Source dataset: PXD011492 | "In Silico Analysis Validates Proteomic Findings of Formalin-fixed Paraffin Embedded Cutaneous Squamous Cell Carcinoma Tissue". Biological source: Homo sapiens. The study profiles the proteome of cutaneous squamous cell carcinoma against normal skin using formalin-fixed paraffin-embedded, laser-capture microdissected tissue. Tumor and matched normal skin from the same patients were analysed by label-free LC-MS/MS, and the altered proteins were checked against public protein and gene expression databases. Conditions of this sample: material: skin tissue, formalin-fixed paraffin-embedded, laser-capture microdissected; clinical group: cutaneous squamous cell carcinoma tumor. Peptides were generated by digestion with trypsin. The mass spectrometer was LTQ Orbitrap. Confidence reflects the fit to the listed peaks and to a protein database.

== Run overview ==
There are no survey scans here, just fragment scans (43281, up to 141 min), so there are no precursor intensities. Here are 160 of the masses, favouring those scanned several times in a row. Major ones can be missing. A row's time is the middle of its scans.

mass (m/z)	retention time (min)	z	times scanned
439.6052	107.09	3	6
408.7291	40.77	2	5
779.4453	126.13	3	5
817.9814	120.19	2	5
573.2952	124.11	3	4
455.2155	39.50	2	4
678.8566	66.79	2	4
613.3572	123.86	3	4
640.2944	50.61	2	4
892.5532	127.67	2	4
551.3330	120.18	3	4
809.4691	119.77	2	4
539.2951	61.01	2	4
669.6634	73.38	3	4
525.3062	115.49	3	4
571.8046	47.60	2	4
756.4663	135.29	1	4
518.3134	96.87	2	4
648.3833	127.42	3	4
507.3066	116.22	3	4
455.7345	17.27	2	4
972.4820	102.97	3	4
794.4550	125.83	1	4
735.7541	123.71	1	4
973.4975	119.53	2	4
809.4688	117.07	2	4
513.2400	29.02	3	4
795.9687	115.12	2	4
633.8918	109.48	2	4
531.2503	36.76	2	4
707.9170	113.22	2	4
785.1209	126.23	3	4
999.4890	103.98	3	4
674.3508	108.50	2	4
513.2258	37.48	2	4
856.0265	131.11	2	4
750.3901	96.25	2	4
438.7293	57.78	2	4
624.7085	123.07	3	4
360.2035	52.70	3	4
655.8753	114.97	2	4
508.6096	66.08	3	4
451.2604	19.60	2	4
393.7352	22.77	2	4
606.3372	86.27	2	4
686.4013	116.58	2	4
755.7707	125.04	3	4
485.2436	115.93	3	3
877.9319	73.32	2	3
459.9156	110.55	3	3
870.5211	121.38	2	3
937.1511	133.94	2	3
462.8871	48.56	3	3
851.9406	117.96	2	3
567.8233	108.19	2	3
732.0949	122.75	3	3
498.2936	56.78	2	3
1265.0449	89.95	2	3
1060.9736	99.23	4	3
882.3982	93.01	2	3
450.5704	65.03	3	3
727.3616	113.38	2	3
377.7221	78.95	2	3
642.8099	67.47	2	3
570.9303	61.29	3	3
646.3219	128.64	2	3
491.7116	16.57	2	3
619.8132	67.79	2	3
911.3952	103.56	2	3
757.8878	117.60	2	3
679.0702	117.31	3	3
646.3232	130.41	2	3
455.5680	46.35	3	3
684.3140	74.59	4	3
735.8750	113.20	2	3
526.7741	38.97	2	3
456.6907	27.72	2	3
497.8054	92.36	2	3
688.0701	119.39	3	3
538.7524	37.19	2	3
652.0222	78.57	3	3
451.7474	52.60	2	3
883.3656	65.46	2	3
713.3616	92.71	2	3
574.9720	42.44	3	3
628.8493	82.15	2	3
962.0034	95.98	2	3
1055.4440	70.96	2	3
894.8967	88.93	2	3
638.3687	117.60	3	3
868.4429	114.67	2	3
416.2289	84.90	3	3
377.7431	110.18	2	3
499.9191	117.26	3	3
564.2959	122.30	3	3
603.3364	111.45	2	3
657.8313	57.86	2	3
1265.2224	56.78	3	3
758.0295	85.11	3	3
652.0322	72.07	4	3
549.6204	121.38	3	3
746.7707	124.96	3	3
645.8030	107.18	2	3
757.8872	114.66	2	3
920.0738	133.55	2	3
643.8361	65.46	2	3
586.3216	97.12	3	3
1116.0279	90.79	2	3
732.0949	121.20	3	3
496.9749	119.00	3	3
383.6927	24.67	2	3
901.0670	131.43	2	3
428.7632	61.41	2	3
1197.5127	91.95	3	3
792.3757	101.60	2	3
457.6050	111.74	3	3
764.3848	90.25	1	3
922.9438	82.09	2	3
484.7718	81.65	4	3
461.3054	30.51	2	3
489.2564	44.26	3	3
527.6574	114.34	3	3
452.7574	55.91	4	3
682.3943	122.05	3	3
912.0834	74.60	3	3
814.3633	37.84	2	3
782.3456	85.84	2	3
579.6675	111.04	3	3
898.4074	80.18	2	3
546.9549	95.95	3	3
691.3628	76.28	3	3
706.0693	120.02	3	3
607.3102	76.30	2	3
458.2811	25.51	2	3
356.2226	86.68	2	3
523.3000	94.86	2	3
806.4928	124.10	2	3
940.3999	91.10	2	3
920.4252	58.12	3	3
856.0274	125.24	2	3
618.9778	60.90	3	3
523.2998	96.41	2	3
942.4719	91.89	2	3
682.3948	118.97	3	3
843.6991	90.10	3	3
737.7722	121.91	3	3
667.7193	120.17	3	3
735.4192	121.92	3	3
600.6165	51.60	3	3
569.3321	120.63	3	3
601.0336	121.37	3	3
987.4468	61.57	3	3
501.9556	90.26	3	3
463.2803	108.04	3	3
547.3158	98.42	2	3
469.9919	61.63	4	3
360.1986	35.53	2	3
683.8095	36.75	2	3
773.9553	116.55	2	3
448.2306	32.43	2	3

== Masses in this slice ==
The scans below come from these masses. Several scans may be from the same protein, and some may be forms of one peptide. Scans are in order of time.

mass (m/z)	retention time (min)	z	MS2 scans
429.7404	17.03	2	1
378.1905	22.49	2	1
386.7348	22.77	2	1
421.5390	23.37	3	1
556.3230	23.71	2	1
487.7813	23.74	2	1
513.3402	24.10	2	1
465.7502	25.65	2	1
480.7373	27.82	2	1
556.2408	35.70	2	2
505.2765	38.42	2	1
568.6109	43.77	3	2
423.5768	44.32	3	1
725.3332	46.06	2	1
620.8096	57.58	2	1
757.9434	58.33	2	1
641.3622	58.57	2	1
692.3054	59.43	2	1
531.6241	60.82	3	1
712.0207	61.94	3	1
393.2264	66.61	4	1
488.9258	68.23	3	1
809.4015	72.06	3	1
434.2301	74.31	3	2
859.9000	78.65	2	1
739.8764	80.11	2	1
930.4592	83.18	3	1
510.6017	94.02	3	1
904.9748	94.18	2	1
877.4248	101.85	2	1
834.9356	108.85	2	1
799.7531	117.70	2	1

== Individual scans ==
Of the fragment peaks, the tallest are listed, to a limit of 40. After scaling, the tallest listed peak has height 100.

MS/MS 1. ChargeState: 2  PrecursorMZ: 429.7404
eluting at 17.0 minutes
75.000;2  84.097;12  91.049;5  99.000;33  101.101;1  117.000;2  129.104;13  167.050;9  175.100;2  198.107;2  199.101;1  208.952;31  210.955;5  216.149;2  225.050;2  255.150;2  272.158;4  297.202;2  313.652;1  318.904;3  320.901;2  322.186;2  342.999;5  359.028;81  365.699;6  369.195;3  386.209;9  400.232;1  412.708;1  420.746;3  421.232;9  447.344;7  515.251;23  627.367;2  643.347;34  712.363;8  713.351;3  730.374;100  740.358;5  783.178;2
Potential peptides:
1) KSKENPR - 0.95
Protein: Transgelin-2 (TAGLN2, P37802)
Peak annotations: 255.150 y2-NH3 | 322.186 y5^2 | 365.699 y6^2 | 369.195 y3-NH3 | 386.209 y3 | 421.232 precursor-NH3^2 | 515.251 y4 | 643.347 y5 | 712.363 y6-H2O | 713.351 y6-NH3 | 730.374 y6

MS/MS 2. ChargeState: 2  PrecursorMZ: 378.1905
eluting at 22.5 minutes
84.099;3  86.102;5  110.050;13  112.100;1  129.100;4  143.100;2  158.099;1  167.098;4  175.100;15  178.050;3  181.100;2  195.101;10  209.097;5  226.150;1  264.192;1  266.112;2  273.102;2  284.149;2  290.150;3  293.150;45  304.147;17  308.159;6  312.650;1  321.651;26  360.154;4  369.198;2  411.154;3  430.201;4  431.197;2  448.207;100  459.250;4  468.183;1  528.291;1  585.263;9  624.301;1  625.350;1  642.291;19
Potential peptides:
1) LGHASDR - 0.85
Protein: Transketolase (TKT, P29401)
Peak annotations: 181.100 b4-H2O^2 | 290.150 y2 | 312.650 y6-H2O^2 | 321.651 y6^2 | 360.154 y3-NH3 | 430.201 y4-H2O | 431.197 y4-NH3 | 448.207 y4 | 585.263 y5 | 642.291 y6

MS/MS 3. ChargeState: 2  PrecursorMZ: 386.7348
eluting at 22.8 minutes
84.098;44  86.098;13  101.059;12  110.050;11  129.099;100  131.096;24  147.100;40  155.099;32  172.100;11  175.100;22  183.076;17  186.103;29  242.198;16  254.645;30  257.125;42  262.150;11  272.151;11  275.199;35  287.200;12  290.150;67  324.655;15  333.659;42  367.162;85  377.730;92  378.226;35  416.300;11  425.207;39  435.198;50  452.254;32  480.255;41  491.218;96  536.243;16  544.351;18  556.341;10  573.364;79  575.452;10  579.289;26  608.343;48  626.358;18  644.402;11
Potential peptides:
1) QAGQIKK - 0.90
Protein: Caveolae-associated protein 1 (CAVIN1, Q6NZI2)
Peak annotations: 86.098 Imm-L/I | 183.076 b2-NH3 | 257.125 b3 | 377.730 precursor-H2O^2 | 378.226 precursor-NH3^2 | 480.255 b5-H2O | 556.341 y5-NH3 | 573.364 y5 | 608.343 b6-H2O | 626.358 b6 | 644.402 y6

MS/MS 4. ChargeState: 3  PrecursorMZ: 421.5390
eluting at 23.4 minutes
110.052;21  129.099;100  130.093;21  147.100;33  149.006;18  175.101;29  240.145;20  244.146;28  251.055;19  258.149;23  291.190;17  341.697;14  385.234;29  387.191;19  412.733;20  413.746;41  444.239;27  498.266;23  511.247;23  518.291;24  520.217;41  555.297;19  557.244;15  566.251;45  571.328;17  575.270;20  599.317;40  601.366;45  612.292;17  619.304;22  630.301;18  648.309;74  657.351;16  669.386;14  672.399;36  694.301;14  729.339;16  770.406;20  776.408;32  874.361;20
Potential peptides:
1) IEDEKKDEEK - 0.90
Protein: Nucleosome assembly protein 1-like 1 (NAP1L1, P55209)
Peak annotations: 258.149 y2-H2O | 387.191 y3-H2O | 520.217 y4 | 566.251 y9-H2O^2 | 575.270 y9^2 | 630.301 y5-H2O | 648.309 y5 | 776.408 y6

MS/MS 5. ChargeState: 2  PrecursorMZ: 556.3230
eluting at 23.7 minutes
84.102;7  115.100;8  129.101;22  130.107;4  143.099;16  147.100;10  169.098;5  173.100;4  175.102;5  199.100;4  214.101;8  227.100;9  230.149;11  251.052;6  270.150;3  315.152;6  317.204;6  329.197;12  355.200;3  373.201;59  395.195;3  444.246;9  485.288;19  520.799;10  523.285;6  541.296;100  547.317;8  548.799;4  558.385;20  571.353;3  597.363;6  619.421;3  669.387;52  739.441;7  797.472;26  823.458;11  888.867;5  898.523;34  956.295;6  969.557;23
Potential peptides:
1) AAATKKPAPEK - 0.99
Protein: Large ribosomal subunit protein uL4 (RPL4, P36578)
Peak annotations: 129.101 y1-H2O | 227.100 internal-PE | 230.149 internal-TK | 355.200 y3-H2O | 373.201 y3 | 444.246 y4 | 485.288 y9^2 | 520.799 y10^2 | 523.285 y5-H2O | 541.296 y5 | 547.317 precursor-H2O^2 | 571.353 b6 | 669.387 y6 | 739.441 b8 | 797.472 y7 | 898.523 y8 | 969.557 y9

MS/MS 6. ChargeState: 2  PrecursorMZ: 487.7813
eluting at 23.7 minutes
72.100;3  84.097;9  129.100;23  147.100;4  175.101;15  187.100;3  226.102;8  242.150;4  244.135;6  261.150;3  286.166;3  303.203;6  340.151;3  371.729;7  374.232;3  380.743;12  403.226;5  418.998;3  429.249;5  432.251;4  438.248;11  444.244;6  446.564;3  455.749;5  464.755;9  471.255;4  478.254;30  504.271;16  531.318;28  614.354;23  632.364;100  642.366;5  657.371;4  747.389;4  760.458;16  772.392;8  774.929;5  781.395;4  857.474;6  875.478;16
Potential peptides:
1) VDKTVERK - 0.99
Protein: Immunoglobulin heavy constant gamma 2 (IGHG2, P01859)
Peak annotations: 129.100 y1-H2O | 371.729 y6-H2O^2 | 429.249 y7-H2O^2 | 432.251 y3 | 438.248 y7^2 | 444.244 b4 | 531.318 y4 | 614.354 y5-H2O | 632.364 y5 | 760.458 y6 | 857.474 y7-H2O | 875.478 y7

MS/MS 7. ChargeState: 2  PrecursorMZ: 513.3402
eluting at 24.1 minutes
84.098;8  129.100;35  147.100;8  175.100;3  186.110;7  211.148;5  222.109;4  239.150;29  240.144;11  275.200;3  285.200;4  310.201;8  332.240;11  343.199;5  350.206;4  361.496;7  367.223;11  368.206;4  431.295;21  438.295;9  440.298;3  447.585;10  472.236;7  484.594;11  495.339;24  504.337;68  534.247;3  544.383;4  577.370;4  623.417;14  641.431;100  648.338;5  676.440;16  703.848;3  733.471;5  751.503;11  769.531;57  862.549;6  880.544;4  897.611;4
Potential peptides:
1) QKKPLVGKK - 0.99
Protein: Large ribosomal subunit protein uL4 (RPL4, P36578)
Peak annotations: 239.150 b2-H2O | 431.295 y4 | 440.298 b8^2 | 504.337 precursor-H2O^2 | 544.383 y5 | 641.431 y6 | 676.440 b6-H2O | 733.471 b7-H2O | 769.531 y7 | 862.549 b8-NH3 | 897.611 y8

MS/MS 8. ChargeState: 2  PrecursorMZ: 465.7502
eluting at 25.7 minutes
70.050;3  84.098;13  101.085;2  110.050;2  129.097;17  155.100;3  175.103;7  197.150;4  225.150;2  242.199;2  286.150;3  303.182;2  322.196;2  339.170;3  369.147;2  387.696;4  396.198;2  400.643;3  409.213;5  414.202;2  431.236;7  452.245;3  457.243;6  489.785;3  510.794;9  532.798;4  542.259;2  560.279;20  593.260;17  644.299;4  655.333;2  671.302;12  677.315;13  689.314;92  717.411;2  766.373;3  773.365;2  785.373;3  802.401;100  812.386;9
Potential peptides:
1) KLEEQQR - 0.99
Protein: Nucleobindin-1 (NUCB1, Q02818) (or a close relative)
Peak annotations: 286.150 y2-NH3 | 303.182 y2 | 414.202 y3-NH3 | 431.236 y3 | 457.243 precursor-NH3^2 | 542.259 y4-H2O | 560.279 y4 | 671.302 y5-H2O | 689.314 y5 | 785.373 y6-NH3 | 802.401 y6

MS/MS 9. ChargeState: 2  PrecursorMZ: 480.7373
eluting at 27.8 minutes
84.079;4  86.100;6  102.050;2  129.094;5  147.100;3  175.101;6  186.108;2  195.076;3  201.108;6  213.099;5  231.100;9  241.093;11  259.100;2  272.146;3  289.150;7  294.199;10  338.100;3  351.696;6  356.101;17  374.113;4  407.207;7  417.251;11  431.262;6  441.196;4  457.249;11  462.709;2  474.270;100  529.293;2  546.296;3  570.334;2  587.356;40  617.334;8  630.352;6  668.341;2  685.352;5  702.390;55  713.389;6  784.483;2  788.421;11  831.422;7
Potential peptides:
1) EEDIGKNR - 0.99
Protein: Ubiquitin-like modifier-activating enzyme 1 (UBA1, P22314)
Peak annotations: 84.079 Imm-K-NH3 | 231.100 a2 | 351.696 y6^2 | 356.101 b3-H2O | 374.113 b3 | 407.207 y7-H2O^2 | 417.251 y3 | 457.249 y4-NH3 | 474.270 y4 | 570.334 y5-NH3 | 587.356 y5 | 685.352 y6-NH3 | 702.390 y6 | 831.422 y7

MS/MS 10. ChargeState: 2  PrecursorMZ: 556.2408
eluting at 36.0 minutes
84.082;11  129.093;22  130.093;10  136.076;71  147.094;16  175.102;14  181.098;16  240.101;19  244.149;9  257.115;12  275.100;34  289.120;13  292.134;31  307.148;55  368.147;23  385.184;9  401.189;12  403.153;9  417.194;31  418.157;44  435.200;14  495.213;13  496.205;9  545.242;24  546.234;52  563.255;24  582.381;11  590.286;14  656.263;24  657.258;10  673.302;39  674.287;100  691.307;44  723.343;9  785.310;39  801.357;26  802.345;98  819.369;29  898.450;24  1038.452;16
Potential peptides:
1) (ac)-SYQQQQC(cam)K - 0.99
Protein: Small proline-rich protein 2A (SPRR2A, P35326) (or a close relative)
Peak annotations: 136.076 Imm-Y | 275.100 b2-H2O | 307.148 y2 | 403.153 b3-H2O | 435.200 y3 | 545.242 y4-H2O | 546.234 y4-NH3 | 563.255 y4 | 674.287 y5-NH3 | 691.307 y5 | 802.345 y6-NH3 | 819.369 y6

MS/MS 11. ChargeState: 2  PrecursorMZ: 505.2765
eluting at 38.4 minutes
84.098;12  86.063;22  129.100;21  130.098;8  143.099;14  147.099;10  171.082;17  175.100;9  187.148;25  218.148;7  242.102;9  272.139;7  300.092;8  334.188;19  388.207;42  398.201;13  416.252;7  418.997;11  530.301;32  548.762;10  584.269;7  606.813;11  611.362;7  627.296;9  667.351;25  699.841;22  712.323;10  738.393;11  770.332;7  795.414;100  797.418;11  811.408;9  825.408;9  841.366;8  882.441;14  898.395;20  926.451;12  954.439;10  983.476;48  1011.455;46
Potential peptides:
1) TLQHNLAGR - 0.90
Protein: UDP-sugar transporter protein SLC35A5 (SLC35A5, Q9BS91)
Peak annotations: 187.148 a2 | 334.188 y6^2 | 530.301 y5 | 667.351 y6 | 795.414 y7

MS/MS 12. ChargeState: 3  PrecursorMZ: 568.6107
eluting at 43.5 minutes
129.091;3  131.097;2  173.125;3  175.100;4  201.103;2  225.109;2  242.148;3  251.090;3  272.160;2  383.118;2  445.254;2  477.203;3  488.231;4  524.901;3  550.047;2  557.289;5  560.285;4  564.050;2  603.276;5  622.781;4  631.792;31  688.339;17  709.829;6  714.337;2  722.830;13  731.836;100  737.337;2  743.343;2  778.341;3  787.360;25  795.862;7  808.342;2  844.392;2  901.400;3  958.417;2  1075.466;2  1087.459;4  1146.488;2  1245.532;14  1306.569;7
Potential peptides:
1) LQSIGTENTEE(cam)NRR - 0.35
2) LQSIGTENTE(cam)ENRR - 0.35
Too few site-determining ions to place the modification firmly.
Protein: Fructose-bisphosphate aldolase A (ALDOA, P04075), if the peptide is right
Peak annotations for the leading candidate: 242.148 b2 | 272.160 internal-IGT | 445.254 y3 | 488.231 y7^2 | 603.276 y9^2 | 622.781 y10-H2O^2 | 631.792 y10^2 | 688.339 y11^2 | 722.830 y12-H2O^2 | 731.836 y12^2 | 743.343 y5-NH3 | 787.360 y13-NH3^2 | 795.862 y13^2 | 844.392 y6-NH3 | 958.417 y7-NH3 | 1087.459 y8-NH3 | 1245.532 y10-NH3

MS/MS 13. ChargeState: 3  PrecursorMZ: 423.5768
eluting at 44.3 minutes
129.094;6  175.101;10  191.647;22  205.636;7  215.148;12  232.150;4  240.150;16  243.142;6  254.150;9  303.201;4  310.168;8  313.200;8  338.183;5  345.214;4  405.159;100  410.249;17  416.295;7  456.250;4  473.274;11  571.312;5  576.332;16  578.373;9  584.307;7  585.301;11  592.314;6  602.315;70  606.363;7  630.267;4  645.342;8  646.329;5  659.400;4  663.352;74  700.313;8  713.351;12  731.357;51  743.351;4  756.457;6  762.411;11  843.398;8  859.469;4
Potential peptides:
1) VRGPPVSC(cam)IKR - 0.99
Protein: Lactotransferrin (LTF, P02788)
Peak annotations: 254.150 b5^2 | 313.200 b3 | 410.249 b4 | 416.295 y3 | 576.332 y4 | 578.373 a6 | 606.363 b6 | 645.342 y5-H2O | 646.329 y5-NH3 | 663.352 y5 | 762.411 y6 | 859.469 y7

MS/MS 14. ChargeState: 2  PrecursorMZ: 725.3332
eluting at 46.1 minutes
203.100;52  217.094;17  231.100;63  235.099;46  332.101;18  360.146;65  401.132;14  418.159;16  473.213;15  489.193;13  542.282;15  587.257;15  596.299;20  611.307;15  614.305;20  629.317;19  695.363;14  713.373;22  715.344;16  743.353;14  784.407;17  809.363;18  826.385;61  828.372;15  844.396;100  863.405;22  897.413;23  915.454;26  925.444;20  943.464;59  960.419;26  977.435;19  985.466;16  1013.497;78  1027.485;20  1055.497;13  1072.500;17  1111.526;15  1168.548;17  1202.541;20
Potential peptides:
1) TEELNKEVASNSE - 0.99
Protein: Keratin, type I cytoskeletal 16 (KRT16, P08779) (or a close relative)
Peak annotations: 203.100 a2 | 231.100 b2 | 332.101 y3-NH3 | 360.146 b3 | 418.159 y4-H2O | 473.213 b4 | 489.193 y5-H2O | 587.257 b5 | 715.344 b6 | 826.385 b7-H2O | 844.396 b7 | 863.405 y8 | 925.444 b8-H2O | 943.464 b8 | 960.419 y9-NH3 | 977.435 y9 | 1072.500 y10-H2O | 1202.541 y11-NH3

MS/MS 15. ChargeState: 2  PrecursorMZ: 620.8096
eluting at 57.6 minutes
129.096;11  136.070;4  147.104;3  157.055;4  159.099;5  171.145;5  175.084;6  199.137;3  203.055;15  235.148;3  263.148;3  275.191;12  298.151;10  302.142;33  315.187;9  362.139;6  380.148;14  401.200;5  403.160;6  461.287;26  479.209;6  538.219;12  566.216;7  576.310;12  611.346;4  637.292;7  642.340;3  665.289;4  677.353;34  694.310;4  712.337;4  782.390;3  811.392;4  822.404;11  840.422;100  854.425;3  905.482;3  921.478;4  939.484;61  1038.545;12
Potential peptides:
1) SDVVYTDWKK - 0.99
Protein: Alpha-1-acid glycoprotein 1 (ORM1, P02763)
Peak annotations: 401.200 b4 | 403.160 internal-TDW | 461.287 y3 | 479.209 internal-VYTD | 576.310 y4 | 677.353 y5 | 822.404 y6-H2O | 840.422 y6 | 921.478 y7-H2O | 939.484 y7 | 1038.545 y8

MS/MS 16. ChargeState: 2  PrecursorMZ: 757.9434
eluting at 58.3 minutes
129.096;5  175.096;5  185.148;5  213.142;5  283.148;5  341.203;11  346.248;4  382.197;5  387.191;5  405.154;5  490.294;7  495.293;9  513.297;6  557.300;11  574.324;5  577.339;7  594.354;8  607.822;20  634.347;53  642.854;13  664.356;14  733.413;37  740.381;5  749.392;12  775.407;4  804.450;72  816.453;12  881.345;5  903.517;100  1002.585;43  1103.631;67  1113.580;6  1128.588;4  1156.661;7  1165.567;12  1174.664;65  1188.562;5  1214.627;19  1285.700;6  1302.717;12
Potential peptides:
1) VLQATVVAVGSGSK(me)GK - 0.80
2) VLQATVVAVGSGSKGK(me) - 0.05
Too few site-determining ions to place the modification firmly.
Protein: 10 kDa heat shock protein, mitochondrial (HSPE1, P61604)
Peak annotations for the leading candidate: 490.294 y5 | 495.293 b5-H2O | 513.297 b5 | 594.354 b6-H2O | 634.347 y7 | 733.413 y8 | 804.450 y9 | 903.517 y10 | 1002.585 y11 | 1103.631 y12 | 1156.661 y13-H2O | 1174.664 y13 | 1285.700 y14-NH3 | 1302.717 y14

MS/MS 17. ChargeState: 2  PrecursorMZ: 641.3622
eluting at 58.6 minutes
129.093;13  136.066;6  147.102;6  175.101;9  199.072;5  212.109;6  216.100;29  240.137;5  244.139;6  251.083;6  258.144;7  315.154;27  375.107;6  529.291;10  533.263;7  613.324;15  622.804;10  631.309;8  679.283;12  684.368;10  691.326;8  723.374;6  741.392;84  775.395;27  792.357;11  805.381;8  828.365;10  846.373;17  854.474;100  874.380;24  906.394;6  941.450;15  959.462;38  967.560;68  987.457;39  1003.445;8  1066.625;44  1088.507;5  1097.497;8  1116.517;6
Potential peptides:
1) SQVILGAHSITR - 0.90
Protein: Granzyme A (GZMA, P12544)
Peak annotations: 199.072 b2-NH3 | 684.368 y6 | 723.374 y7-H2O | 741.392 y7 | 854.474 y8 | 967.560 y9 | 1066.625 y10

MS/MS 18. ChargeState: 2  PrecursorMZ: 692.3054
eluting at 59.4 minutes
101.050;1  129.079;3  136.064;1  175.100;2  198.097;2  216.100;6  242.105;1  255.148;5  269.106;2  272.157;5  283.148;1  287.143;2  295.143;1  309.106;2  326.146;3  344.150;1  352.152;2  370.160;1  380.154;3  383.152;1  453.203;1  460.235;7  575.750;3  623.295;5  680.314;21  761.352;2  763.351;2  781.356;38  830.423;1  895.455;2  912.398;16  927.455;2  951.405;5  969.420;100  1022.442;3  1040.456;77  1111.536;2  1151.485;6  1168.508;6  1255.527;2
Potential peptides:
1) GASQAGMTGYGMPR - 0.99
Protein: Transgelin-2 (TAGLN2, P37802) (or a close relative)
Peak annotations: 216.100 b3 | 255.148 y2-NH3 | 326.146 b4-H2O | 344.150 b4 | 460.235 y4 | 575.750 y11-H2O^2 | 623.295 y5 | 680.314 y6 | 763.351 y7-H2O | 781.356 y7 | 912.398 y8 | 951.405 y9-H2O | 969.420 y9 | 1022.442 y10-H2O | 1040.456 y10 | 1151.485 y11-NH3 | 1168.508 y11 | 1255.527 y12

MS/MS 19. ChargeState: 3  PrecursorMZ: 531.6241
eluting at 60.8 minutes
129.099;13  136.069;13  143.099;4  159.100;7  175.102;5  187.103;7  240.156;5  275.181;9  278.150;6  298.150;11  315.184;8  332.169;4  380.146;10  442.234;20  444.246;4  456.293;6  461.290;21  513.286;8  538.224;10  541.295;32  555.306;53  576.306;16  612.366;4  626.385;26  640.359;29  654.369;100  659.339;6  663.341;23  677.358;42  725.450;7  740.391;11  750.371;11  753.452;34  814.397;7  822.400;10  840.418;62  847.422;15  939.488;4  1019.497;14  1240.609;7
Against scan 15, this peptide measures about 352.25 Da heavier. Shared peaks include scan 15's y3, y4, y5, y6 and y7. Moved by the same mass: that scan's b4 to 753.452 (b7 here).
Potential peptides:
1) IPK(me)SDVVYTDWKK - 0.85
Protein: Alpha-1-acid glycoprotein 1 (ORM1, P02763)
Peak annotations: 380.146 internal-YTD | 444.246 internal-K(me)SDV | 461.290 y3 | 541.295 internal-PK(me)SDV | 555.306 b5 | 576.306 y4 | 626.385 a6 | 640.359 internal-PK(me)SDVV | 654.369 b6 | 659.339 y5-H2O | 677.358 y5 | 725.450 a7 | 740.391 y12^2 | 753.452 b7 | 822.400 y6-H2O | 840.418 y6 | 939.488 y7 | 1240.609 y10

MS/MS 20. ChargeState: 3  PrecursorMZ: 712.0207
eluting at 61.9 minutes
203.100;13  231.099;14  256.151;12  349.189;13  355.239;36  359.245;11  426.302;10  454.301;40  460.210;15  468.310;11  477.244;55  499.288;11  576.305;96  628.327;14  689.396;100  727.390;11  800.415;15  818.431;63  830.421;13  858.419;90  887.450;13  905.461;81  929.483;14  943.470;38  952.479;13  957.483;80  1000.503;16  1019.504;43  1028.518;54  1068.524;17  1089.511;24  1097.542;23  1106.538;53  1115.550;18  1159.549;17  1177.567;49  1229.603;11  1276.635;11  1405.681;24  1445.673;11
Potential peptides:
1) TEELNK(me)EVASNSELVQSSR - 0.75
2) TEE(me)LNKEVASNSELVQSSR - 0.10
Too few site-determining ions to place the modification firmly.
Protein: Keratin, type I cytoskeletal 16 (KRT16, P08779) (or a close relative)
Peak annotations for the leading candidate: 203.100 a2 | 231.099 b2 | 349.189 y3 | 460.210 y4-NH3 | 477.244 y4 | 576.305 y5 | 689.396 y6 | 800.415 y7-H2O | 818.431 y7 | 830.421 a7 | 858.419 b7 | 887.450 y8-H2O | 905.461 y8 | 929.483 a8 | 943.470 y17-H2O^2 | 952.479 y17^2 | 957.483 b8 | 1019.504 y9 | 1028.518 b9 | 1089.511 y10-NH3 | 1097.542 b10-H2O | 1106.538 y10 | 1115.550 b10 | 1159.549 y11-H2O | 1177.567 y11 | 1229.603 b11 | 1276.635 y12 | 1405.681 y13 | 1445.673 b13

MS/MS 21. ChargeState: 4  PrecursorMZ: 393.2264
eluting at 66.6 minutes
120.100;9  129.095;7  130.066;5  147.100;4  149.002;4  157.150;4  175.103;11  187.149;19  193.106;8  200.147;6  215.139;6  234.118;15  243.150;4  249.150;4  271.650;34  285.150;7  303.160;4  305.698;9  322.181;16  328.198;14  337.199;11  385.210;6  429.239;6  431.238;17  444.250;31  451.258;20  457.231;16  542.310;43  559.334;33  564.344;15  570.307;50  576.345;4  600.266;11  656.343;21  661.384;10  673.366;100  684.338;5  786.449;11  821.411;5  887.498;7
Potential peptides:
1) GGRWLITLNKQQR - 0.99
Protein: Eukaryotic translation initiation factor 4E (EIF4E, P06730)
Peak annotations: 243.150 a3 | 271.650 y4-NH3^2 | 385.210 y6-NH3^2 | 431.238 y3 | 444.250 y7^2 | 457.231 b4 | 542.310 y4-NH3 | 559.334 y4 | 570.307 b5 | 656.343 y5-NH3 | 673.366 y5 | 786.449 y6 | 887.498 y7

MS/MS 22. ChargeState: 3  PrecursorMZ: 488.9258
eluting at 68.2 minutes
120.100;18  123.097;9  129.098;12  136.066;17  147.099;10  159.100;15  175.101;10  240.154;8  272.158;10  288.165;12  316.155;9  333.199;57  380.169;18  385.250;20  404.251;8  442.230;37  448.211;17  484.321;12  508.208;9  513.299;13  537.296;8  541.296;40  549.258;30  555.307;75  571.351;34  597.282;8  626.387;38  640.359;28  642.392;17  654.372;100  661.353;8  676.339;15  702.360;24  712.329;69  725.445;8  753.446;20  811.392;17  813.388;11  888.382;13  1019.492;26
Against scan 19, the neutral mass is about 128.09 Da lighter. The peaks in common include scan 19's b5, b6 and b7. Moved by the same mass, divided by the ion's charge: scan 19's y4 to 448.211 (y3 here), y5 to 549.258 (y4 here), y6 to 712.329 (y5 here), y7 to 811.392 (y6 here), y12^2 to 676.339 (y11^2 here).
Potential peptides:
1) IPK(me)SDVVYTDWK - 0.75
2) IPKSD(me)VVYTDWK - 0.10
Too few site-determining ions to place the modification firmly.
Protein: Alpha-1-acid glycoprotein 1 (ORM1, P02763)
Peak annotations for the leading candidate: 448.211 y3 | 537.296 b5-H2O | 549.258 y4 | 555.307 b5 | 640.359 internal-PK(me)SDVV | 654.372 b6 | 676.339 y11^2 | 712.329 y5 | 725.445 a7 | 753.446 b7 | 811.392 y6

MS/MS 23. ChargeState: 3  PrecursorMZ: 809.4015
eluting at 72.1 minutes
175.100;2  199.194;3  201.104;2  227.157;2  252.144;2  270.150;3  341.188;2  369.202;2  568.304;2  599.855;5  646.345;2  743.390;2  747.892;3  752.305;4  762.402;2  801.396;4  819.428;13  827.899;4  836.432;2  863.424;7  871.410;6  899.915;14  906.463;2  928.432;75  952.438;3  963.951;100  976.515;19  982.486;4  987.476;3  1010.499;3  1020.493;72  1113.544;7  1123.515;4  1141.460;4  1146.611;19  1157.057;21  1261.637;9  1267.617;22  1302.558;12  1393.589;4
Potential peptides:
1) ISSVLAGGSC(cam)RAPSTYGGGLSVSSR - 0.99
Protein: Keratin, type I cytoskeletal 16 (KRT16, P08779) (or a close relative)
Peak annotations: 762.402 y8 | 819.428 y9 | 827.899 y16^2 | 871.410 y17^2 | 899.915 y18^2 | 928.432 y19^2 | 963.951 y20^2 | 982.486 y10 | 1020.493 y21^2 | 1113.544 y23^2 | 1157.057 y24^2 | 1267.617 y13

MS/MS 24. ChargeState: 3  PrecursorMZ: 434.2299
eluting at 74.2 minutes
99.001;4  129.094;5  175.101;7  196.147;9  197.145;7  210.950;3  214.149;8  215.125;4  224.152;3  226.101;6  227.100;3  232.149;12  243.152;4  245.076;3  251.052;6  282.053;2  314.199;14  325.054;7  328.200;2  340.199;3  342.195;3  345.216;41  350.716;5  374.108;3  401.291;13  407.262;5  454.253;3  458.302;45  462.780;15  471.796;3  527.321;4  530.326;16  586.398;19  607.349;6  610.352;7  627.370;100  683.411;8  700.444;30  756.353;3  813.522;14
Potential peptides:
1) NDEELNKLLGR - 0.85
Protein: Histone H2A type 1-C (H2AC6, Q93077) (or a close relative)
Peak annotations: 328.200 y3-NH3 | 345.216 y3 | 407.262 y7^2 | 458.302 y4 | 462.780 y8-H2O^2 | 471.796 y8^2 | 586.398 y5 | 683.411 y6-NH3 | 700.444 y6 | 813.522 y7

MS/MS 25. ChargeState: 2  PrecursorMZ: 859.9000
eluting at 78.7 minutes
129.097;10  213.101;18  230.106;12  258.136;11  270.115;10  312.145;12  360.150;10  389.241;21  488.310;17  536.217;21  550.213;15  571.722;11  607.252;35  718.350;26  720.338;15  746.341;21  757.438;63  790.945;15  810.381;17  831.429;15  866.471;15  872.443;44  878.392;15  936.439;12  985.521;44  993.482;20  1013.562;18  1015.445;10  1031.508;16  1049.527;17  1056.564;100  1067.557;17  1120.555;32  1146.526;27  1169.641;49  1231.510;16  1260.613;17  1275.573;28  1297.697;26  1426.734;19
Potential peptides:
1) VPDFNDNC(cam)PTAVLEK - 0.99
Protein: Desmoglein-3 (DSG3, P32926)
Peak annotations: 389.241 y3 | 488.310 y4 | 757.438 y7 | 810.381 y14^2 | 1031.508 y9 | 1146.526 y10 | 1231.510 b11 | 1260.613 y11

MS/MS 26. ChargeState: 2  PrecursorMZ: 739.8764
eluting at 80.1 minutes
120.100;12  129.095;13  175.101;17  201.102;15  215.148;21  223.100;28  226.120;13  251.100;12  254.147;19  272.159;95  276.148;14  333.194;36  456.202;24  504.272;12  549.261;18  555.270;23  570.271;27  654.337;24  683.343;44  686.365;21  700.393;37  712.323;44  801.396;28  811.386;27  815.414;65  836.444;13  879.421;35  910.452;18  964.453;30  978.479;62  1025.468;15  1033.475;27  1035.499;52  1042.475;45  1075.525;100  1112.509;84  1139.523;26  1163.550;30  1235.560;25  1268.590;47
Potential peptides:
1) IPK(fo)SDVVYTDWK - 0.90
Protein: Alpha-1-acid glycoprotein 1 (ORM1, P02763)
Peak annotations: 333.194 y2 | 456.202 internal-PK(fo)SD | 549.261 y4 | 555.270 internal-PK(fo)SDV | 654.337 internal-PK(fo)SDVV | 683.343 y11^2 | 712.323 y5 | 811.386 y6 | 910.452 y7 | 1025.468 y8 | 1112.509 y9 | 1268.590 y10

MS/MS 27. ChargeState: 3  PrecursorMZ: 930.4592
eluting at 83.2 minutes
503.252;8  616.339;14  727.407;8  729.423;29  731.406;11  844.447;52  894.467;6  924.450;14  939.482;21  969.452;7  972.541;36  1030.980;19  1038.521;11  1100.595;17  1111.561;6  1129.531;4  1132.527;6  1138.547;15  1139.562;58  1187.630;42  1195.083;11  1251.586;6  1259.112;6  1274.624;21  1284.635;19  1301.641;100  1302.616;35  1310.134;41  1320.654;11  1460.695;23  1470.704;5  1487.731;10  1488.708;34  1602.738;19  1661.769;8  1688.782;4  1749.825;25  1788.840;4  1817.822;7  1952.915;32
Potential peptides:
1) AVTELGRPDAEYWNSQKDILEQAR - 0.99
Protein: HLA class II histocompatibility antigen, DRB1 beta chain (HLA-DRB1, P01911)
Peak annotations: 503.252 y4 | 616.339 y5 | 727.407 b7 | 729.423 y6 | 844.447 y7 | 924.450 precursor-H2O^3 | 939.482 b9 | 972.541 y8 | 1030.980 b18^2 | 1100.595 y9 | 1111.561 a11 | 1129.531 y19-H2O^2 | 1138.547 y19^2 | 1139.562 b11 | 1187.630 y10 | 1195.083 y20^2 | 1274.624 a12 | 1301.641 y22-NH3^2 | 1302.616 b12 | 1310.134 y22^2 | 1470.704 b13-H2O | 1487.731 y12 | 1488.708 b13 | 1602.738 b14 | 1817.822 b16

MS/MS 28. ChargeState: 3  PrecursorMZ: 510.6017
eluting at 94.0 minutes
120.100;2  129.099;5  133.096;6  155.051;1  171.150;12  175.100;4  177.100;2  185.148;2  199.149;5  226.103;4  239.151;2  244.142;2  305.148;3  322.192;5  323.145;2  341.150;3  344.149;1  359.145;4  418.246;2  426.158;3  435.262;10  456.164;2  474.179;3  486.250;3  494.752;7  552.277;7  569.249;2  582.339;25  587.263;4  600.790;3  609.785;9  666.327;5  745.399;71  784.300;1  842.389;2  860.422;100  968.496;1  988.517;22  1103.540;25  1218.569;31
Potential peptides:
1) VVLDDKDYFLFR - 0.99
Protein: 10 kDa heat shock protein, mitochondrial (HSPE1, P61604)
Peak annotations: 171.150 a2 | 322.192 y2 | 418.246 y3-NH3 | 435.262 y3 | 474.179 internal-DDKD | 486.250 y7-NH3^2 | 494.752 y7^2 | 552.277 y8^2 | 582.339 y4 | 600.790 y9-H2O^2 | 609.785 y9^2 | 666.327 y10^2 | 745.399 y5 | 860.422 y6 | 988.517 y7 | 1103.540 y8 | 1218.569 y9

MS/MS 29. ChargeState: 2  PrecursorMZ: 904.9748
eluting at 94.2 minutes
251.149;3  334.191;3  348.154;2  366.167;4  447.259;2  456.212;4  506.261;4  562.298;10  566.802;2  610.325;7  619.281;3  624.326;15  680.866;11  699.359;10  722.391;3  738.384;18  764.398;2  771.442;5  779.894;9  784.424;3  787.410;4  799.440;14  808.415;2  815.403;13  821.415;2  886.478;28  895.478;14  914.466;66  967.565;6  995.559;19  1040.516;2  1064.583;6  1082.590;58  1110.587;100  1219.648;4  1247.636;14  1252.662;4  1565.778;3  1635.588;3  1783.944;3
Potential peptides:
1) DSPRYPVVPVHLDTTI - 0.99
Protein: Eosinophil cationic protein (RNASE3, P12724)
Peak annotations: 251.149 internal-HL | 334.191 y3 | 456.212 b4 | 506.261 b9^2 | 562.298 y5 | 619.281 b5 | 624.326 b11^2 | 680.866 b12^2 | 699.359 y6 | 738.384 b13^2 | 779.894 b14-H2O^2 | 815.403 b7 | 895.478 y8 | 914.466 b8 | 1082.590 a10 | 1110.587 b10 | 1219.648 a11 | 1247.636 b11

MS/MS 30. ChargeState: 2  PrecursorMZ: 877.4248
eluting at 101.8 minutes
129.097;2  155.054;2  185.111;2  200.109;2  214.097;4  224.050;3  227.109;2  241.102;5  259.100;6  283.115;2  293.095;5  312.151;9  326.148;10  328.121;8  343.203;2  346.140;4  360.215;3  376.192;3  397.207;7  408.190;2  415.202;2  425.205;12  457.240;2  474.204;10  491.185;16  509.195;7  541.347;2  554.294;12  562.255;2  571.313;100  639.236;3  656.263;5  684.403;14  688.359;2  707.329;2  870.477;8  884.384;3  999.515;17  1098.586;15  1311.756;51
Potential peptides:
1) (cam)-NSSYFVEWIPNNVK - 0.75
Protein: Tubulin beta-4B chain (TUBB4B, P68371) (or a close relative), if the peptide is right
Peak annotations: 259.100 b2 | 328.121 b3-H2O | 343.203 y3-NH3 | 346.140 b3 | 360.215 y3 | 457.240 y4-NH3 | 491.185 b4-H2O | 509.195 b4 | 554.294 y5-NH3 | 571.313 y5 | 639.236 b5-NH3 | 656.263 b5 | 684.403 y6 | 870.477 y7 | 884.384 b7 | 999.515 y8 | 1098.586 y9

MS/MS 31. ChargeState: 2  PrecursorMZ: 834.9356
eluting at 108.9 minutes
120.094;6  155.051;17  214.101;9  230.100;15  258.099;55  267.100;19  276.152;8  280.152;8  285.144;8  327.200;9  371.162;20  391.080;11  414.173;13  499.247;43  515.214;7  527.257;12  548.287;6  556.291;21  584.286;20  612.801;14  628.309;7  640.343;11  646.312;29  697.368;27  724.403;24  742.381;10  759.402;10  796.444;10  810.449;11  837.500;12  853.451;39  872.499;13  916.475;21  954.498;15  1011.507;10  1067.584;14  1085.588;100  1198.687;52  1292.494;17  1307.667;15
Potential peptides:
1) VNPC(cam)IGGVILFHETL - 0.99
Protein: Fructose-bisphosphate aldolase A (ALDOA, P04075)
Peak annotations: 327.200 internal-IGGV | 414.173 internal-FHE | 499.247 y4 | 527.257 internal-LFHE | 556.291 a5 | 584.286 b5 | 628.309 y5-H2O | 646.312 y5 | 759.402 y6 | 872.499 y7 | 1067.584 y10-H2O | 1085.588 y10 | 1198.687 y11 | 1307.667 b12

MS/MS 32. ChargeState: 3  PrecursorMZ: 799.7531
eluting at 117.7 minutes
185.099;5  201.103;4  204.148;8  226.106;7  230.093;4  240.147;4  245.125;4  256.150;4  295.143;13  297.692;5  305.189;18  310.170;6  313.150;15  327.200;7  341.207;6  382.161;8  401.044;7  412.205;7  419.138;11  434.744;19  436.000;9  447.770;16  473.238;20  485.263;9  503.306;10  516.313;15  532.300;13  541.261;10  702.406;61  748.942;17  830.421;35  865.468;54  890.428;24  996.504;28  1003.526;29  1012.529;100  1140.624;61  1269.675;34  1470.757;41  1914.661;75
Potential peptides:
1) SPQSLSAAIAAMQKFYGLQVTGK with an M+1 precursor - 0.90
Protein: Matrix metalloproteinase-14 (MMP14, P50281)
Peak annotations: 313.150 b3 | 327.200 internal-AAIA | 382.161 b4-H2O | 532.300 y5 | 702.406 y7 | 865.468 y8 | 1012.529 y9 | 1140.624 y10 | 1470.757 y13

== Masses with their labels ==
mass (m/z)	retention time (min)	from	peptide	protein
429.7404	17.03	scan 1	KSKENPR	TAGLN2
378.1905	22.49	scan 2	LGHASDR	TKT
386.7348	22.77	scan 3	QAGQIKK	CAVIN1
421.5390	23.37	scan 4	IEDEKKDEEK	NAP1L1
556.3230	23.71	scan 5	AAATKKPAPEK	RPL4
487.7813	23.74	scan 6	VDKTVERK	IGHG2
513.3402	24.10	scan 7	QKKPLVGKK	RPL4
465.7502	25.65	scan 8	KLEEQQR	NUCB1 (or a close relative)
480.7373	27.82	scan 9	EEDIGKNR	UBA1
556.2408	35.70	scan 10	(ac)-SYQQQQC(cam)K	SPRR2A (or a close relative)
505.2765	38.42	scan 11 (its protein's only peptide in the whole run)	TLQHNLAGR	SLC35A5 (rests on one peptide)
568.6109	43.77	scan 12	LQSIGTENTEE(cam)NRR (only a guess)	ALDOA, if the peptide is right
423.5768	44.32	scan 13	VRGPPVSC(cam)IKR	LTF
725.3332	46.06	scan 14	TEELNKEVASNSE	KRT16 (or a close relative)
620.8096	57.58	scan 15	SDVVYTDWKK	ORM1
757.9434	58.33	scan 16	VLQATVVAVGSGSK(me)GK (site uncertain)	HSPE1
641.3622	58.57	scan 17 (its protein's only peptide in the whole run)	SQVILGAHSITR	GZMA (rests on one peptide)
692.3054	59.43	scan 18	GASQAGMTGYGMPR	TAGLN2 (or a close relative)
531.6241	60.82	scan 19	IPK(me)SDVVYTDWKK	ORM1
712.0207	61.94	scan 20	TEELNK(me)EVASNSELVQSSR (site uncertain)	KRT16 (or a close relative)
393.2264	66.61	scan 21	GGRWLITLNKQQR	EIF4E
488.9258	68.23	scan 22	IPK(me)SDVVYTDWK (site uncertain)	ORM1
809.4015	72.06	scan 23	ISSVLAGGSC(cam)RAPSTYGGGLSVSSR	KRT16 (or a close relative)
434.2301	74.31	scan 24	NDEELNKLLGR	H2AC6 (or a close relative)
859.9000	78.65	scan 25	VPDFNDNC(cam)PTAVLEK	DSG3
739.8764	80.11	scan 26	IPK(fo)SDVVYTDWK	ORM1
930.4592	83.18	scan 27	AVTELGRPDAEYWNSQKDILEQAR	HLA-DRB1
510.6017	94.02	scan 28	VVLDDKDYFLFR	HSPE1
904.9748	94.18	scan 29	DSPRYPVVPVHLDTTI	RNASE3
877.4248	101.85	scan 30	(cam)-NSSYFVEWIPNNVK (uncertain)	TUBB4B (or a close relative), if the peptide is right
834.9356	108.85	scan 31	VNPC(cam)IGGVILFHETL	ALDOA
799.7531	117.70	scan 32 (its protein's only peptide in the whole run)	SPQSLSAAIAAMQKFYGLQVTGK with an M+1 precursor	MMP14 (rests on one peptide)

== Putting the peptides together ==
- Scans 1 and 18: 2 peptides of Transgelin-2 (TAGLN2, P37802). These scans cover residues 154-160 and 183-196 of its 199 residues. 1 of the peptides could also come from a close relative.
- Scans 5 and 7: 2 peptides of Large ribosomal subunit protein uL4 (RPL4, P36578). These scans cover residues 392-411 of its 427 residues.
- Scans 14, 20 and 23: 3 peptides of Keratin, type I cytoskeletal 16 (KRT16, P08779). These scans cover residues 31-55 and 312-330 of its 473 residues.
- Scans 15, 19, 22 and 26: 3 peptides of Alpha-1-acid glycoprotein 1 (ORM1, P02763). These scans cover residues 168-180 of its 201 residues.
- Scans 16 and 28: 2 peptides of 10 kDa heat shock protein, mitochondrial (HSPE1, P61604). These scans cover residues 41-56 and 81-92 of its 102 residues.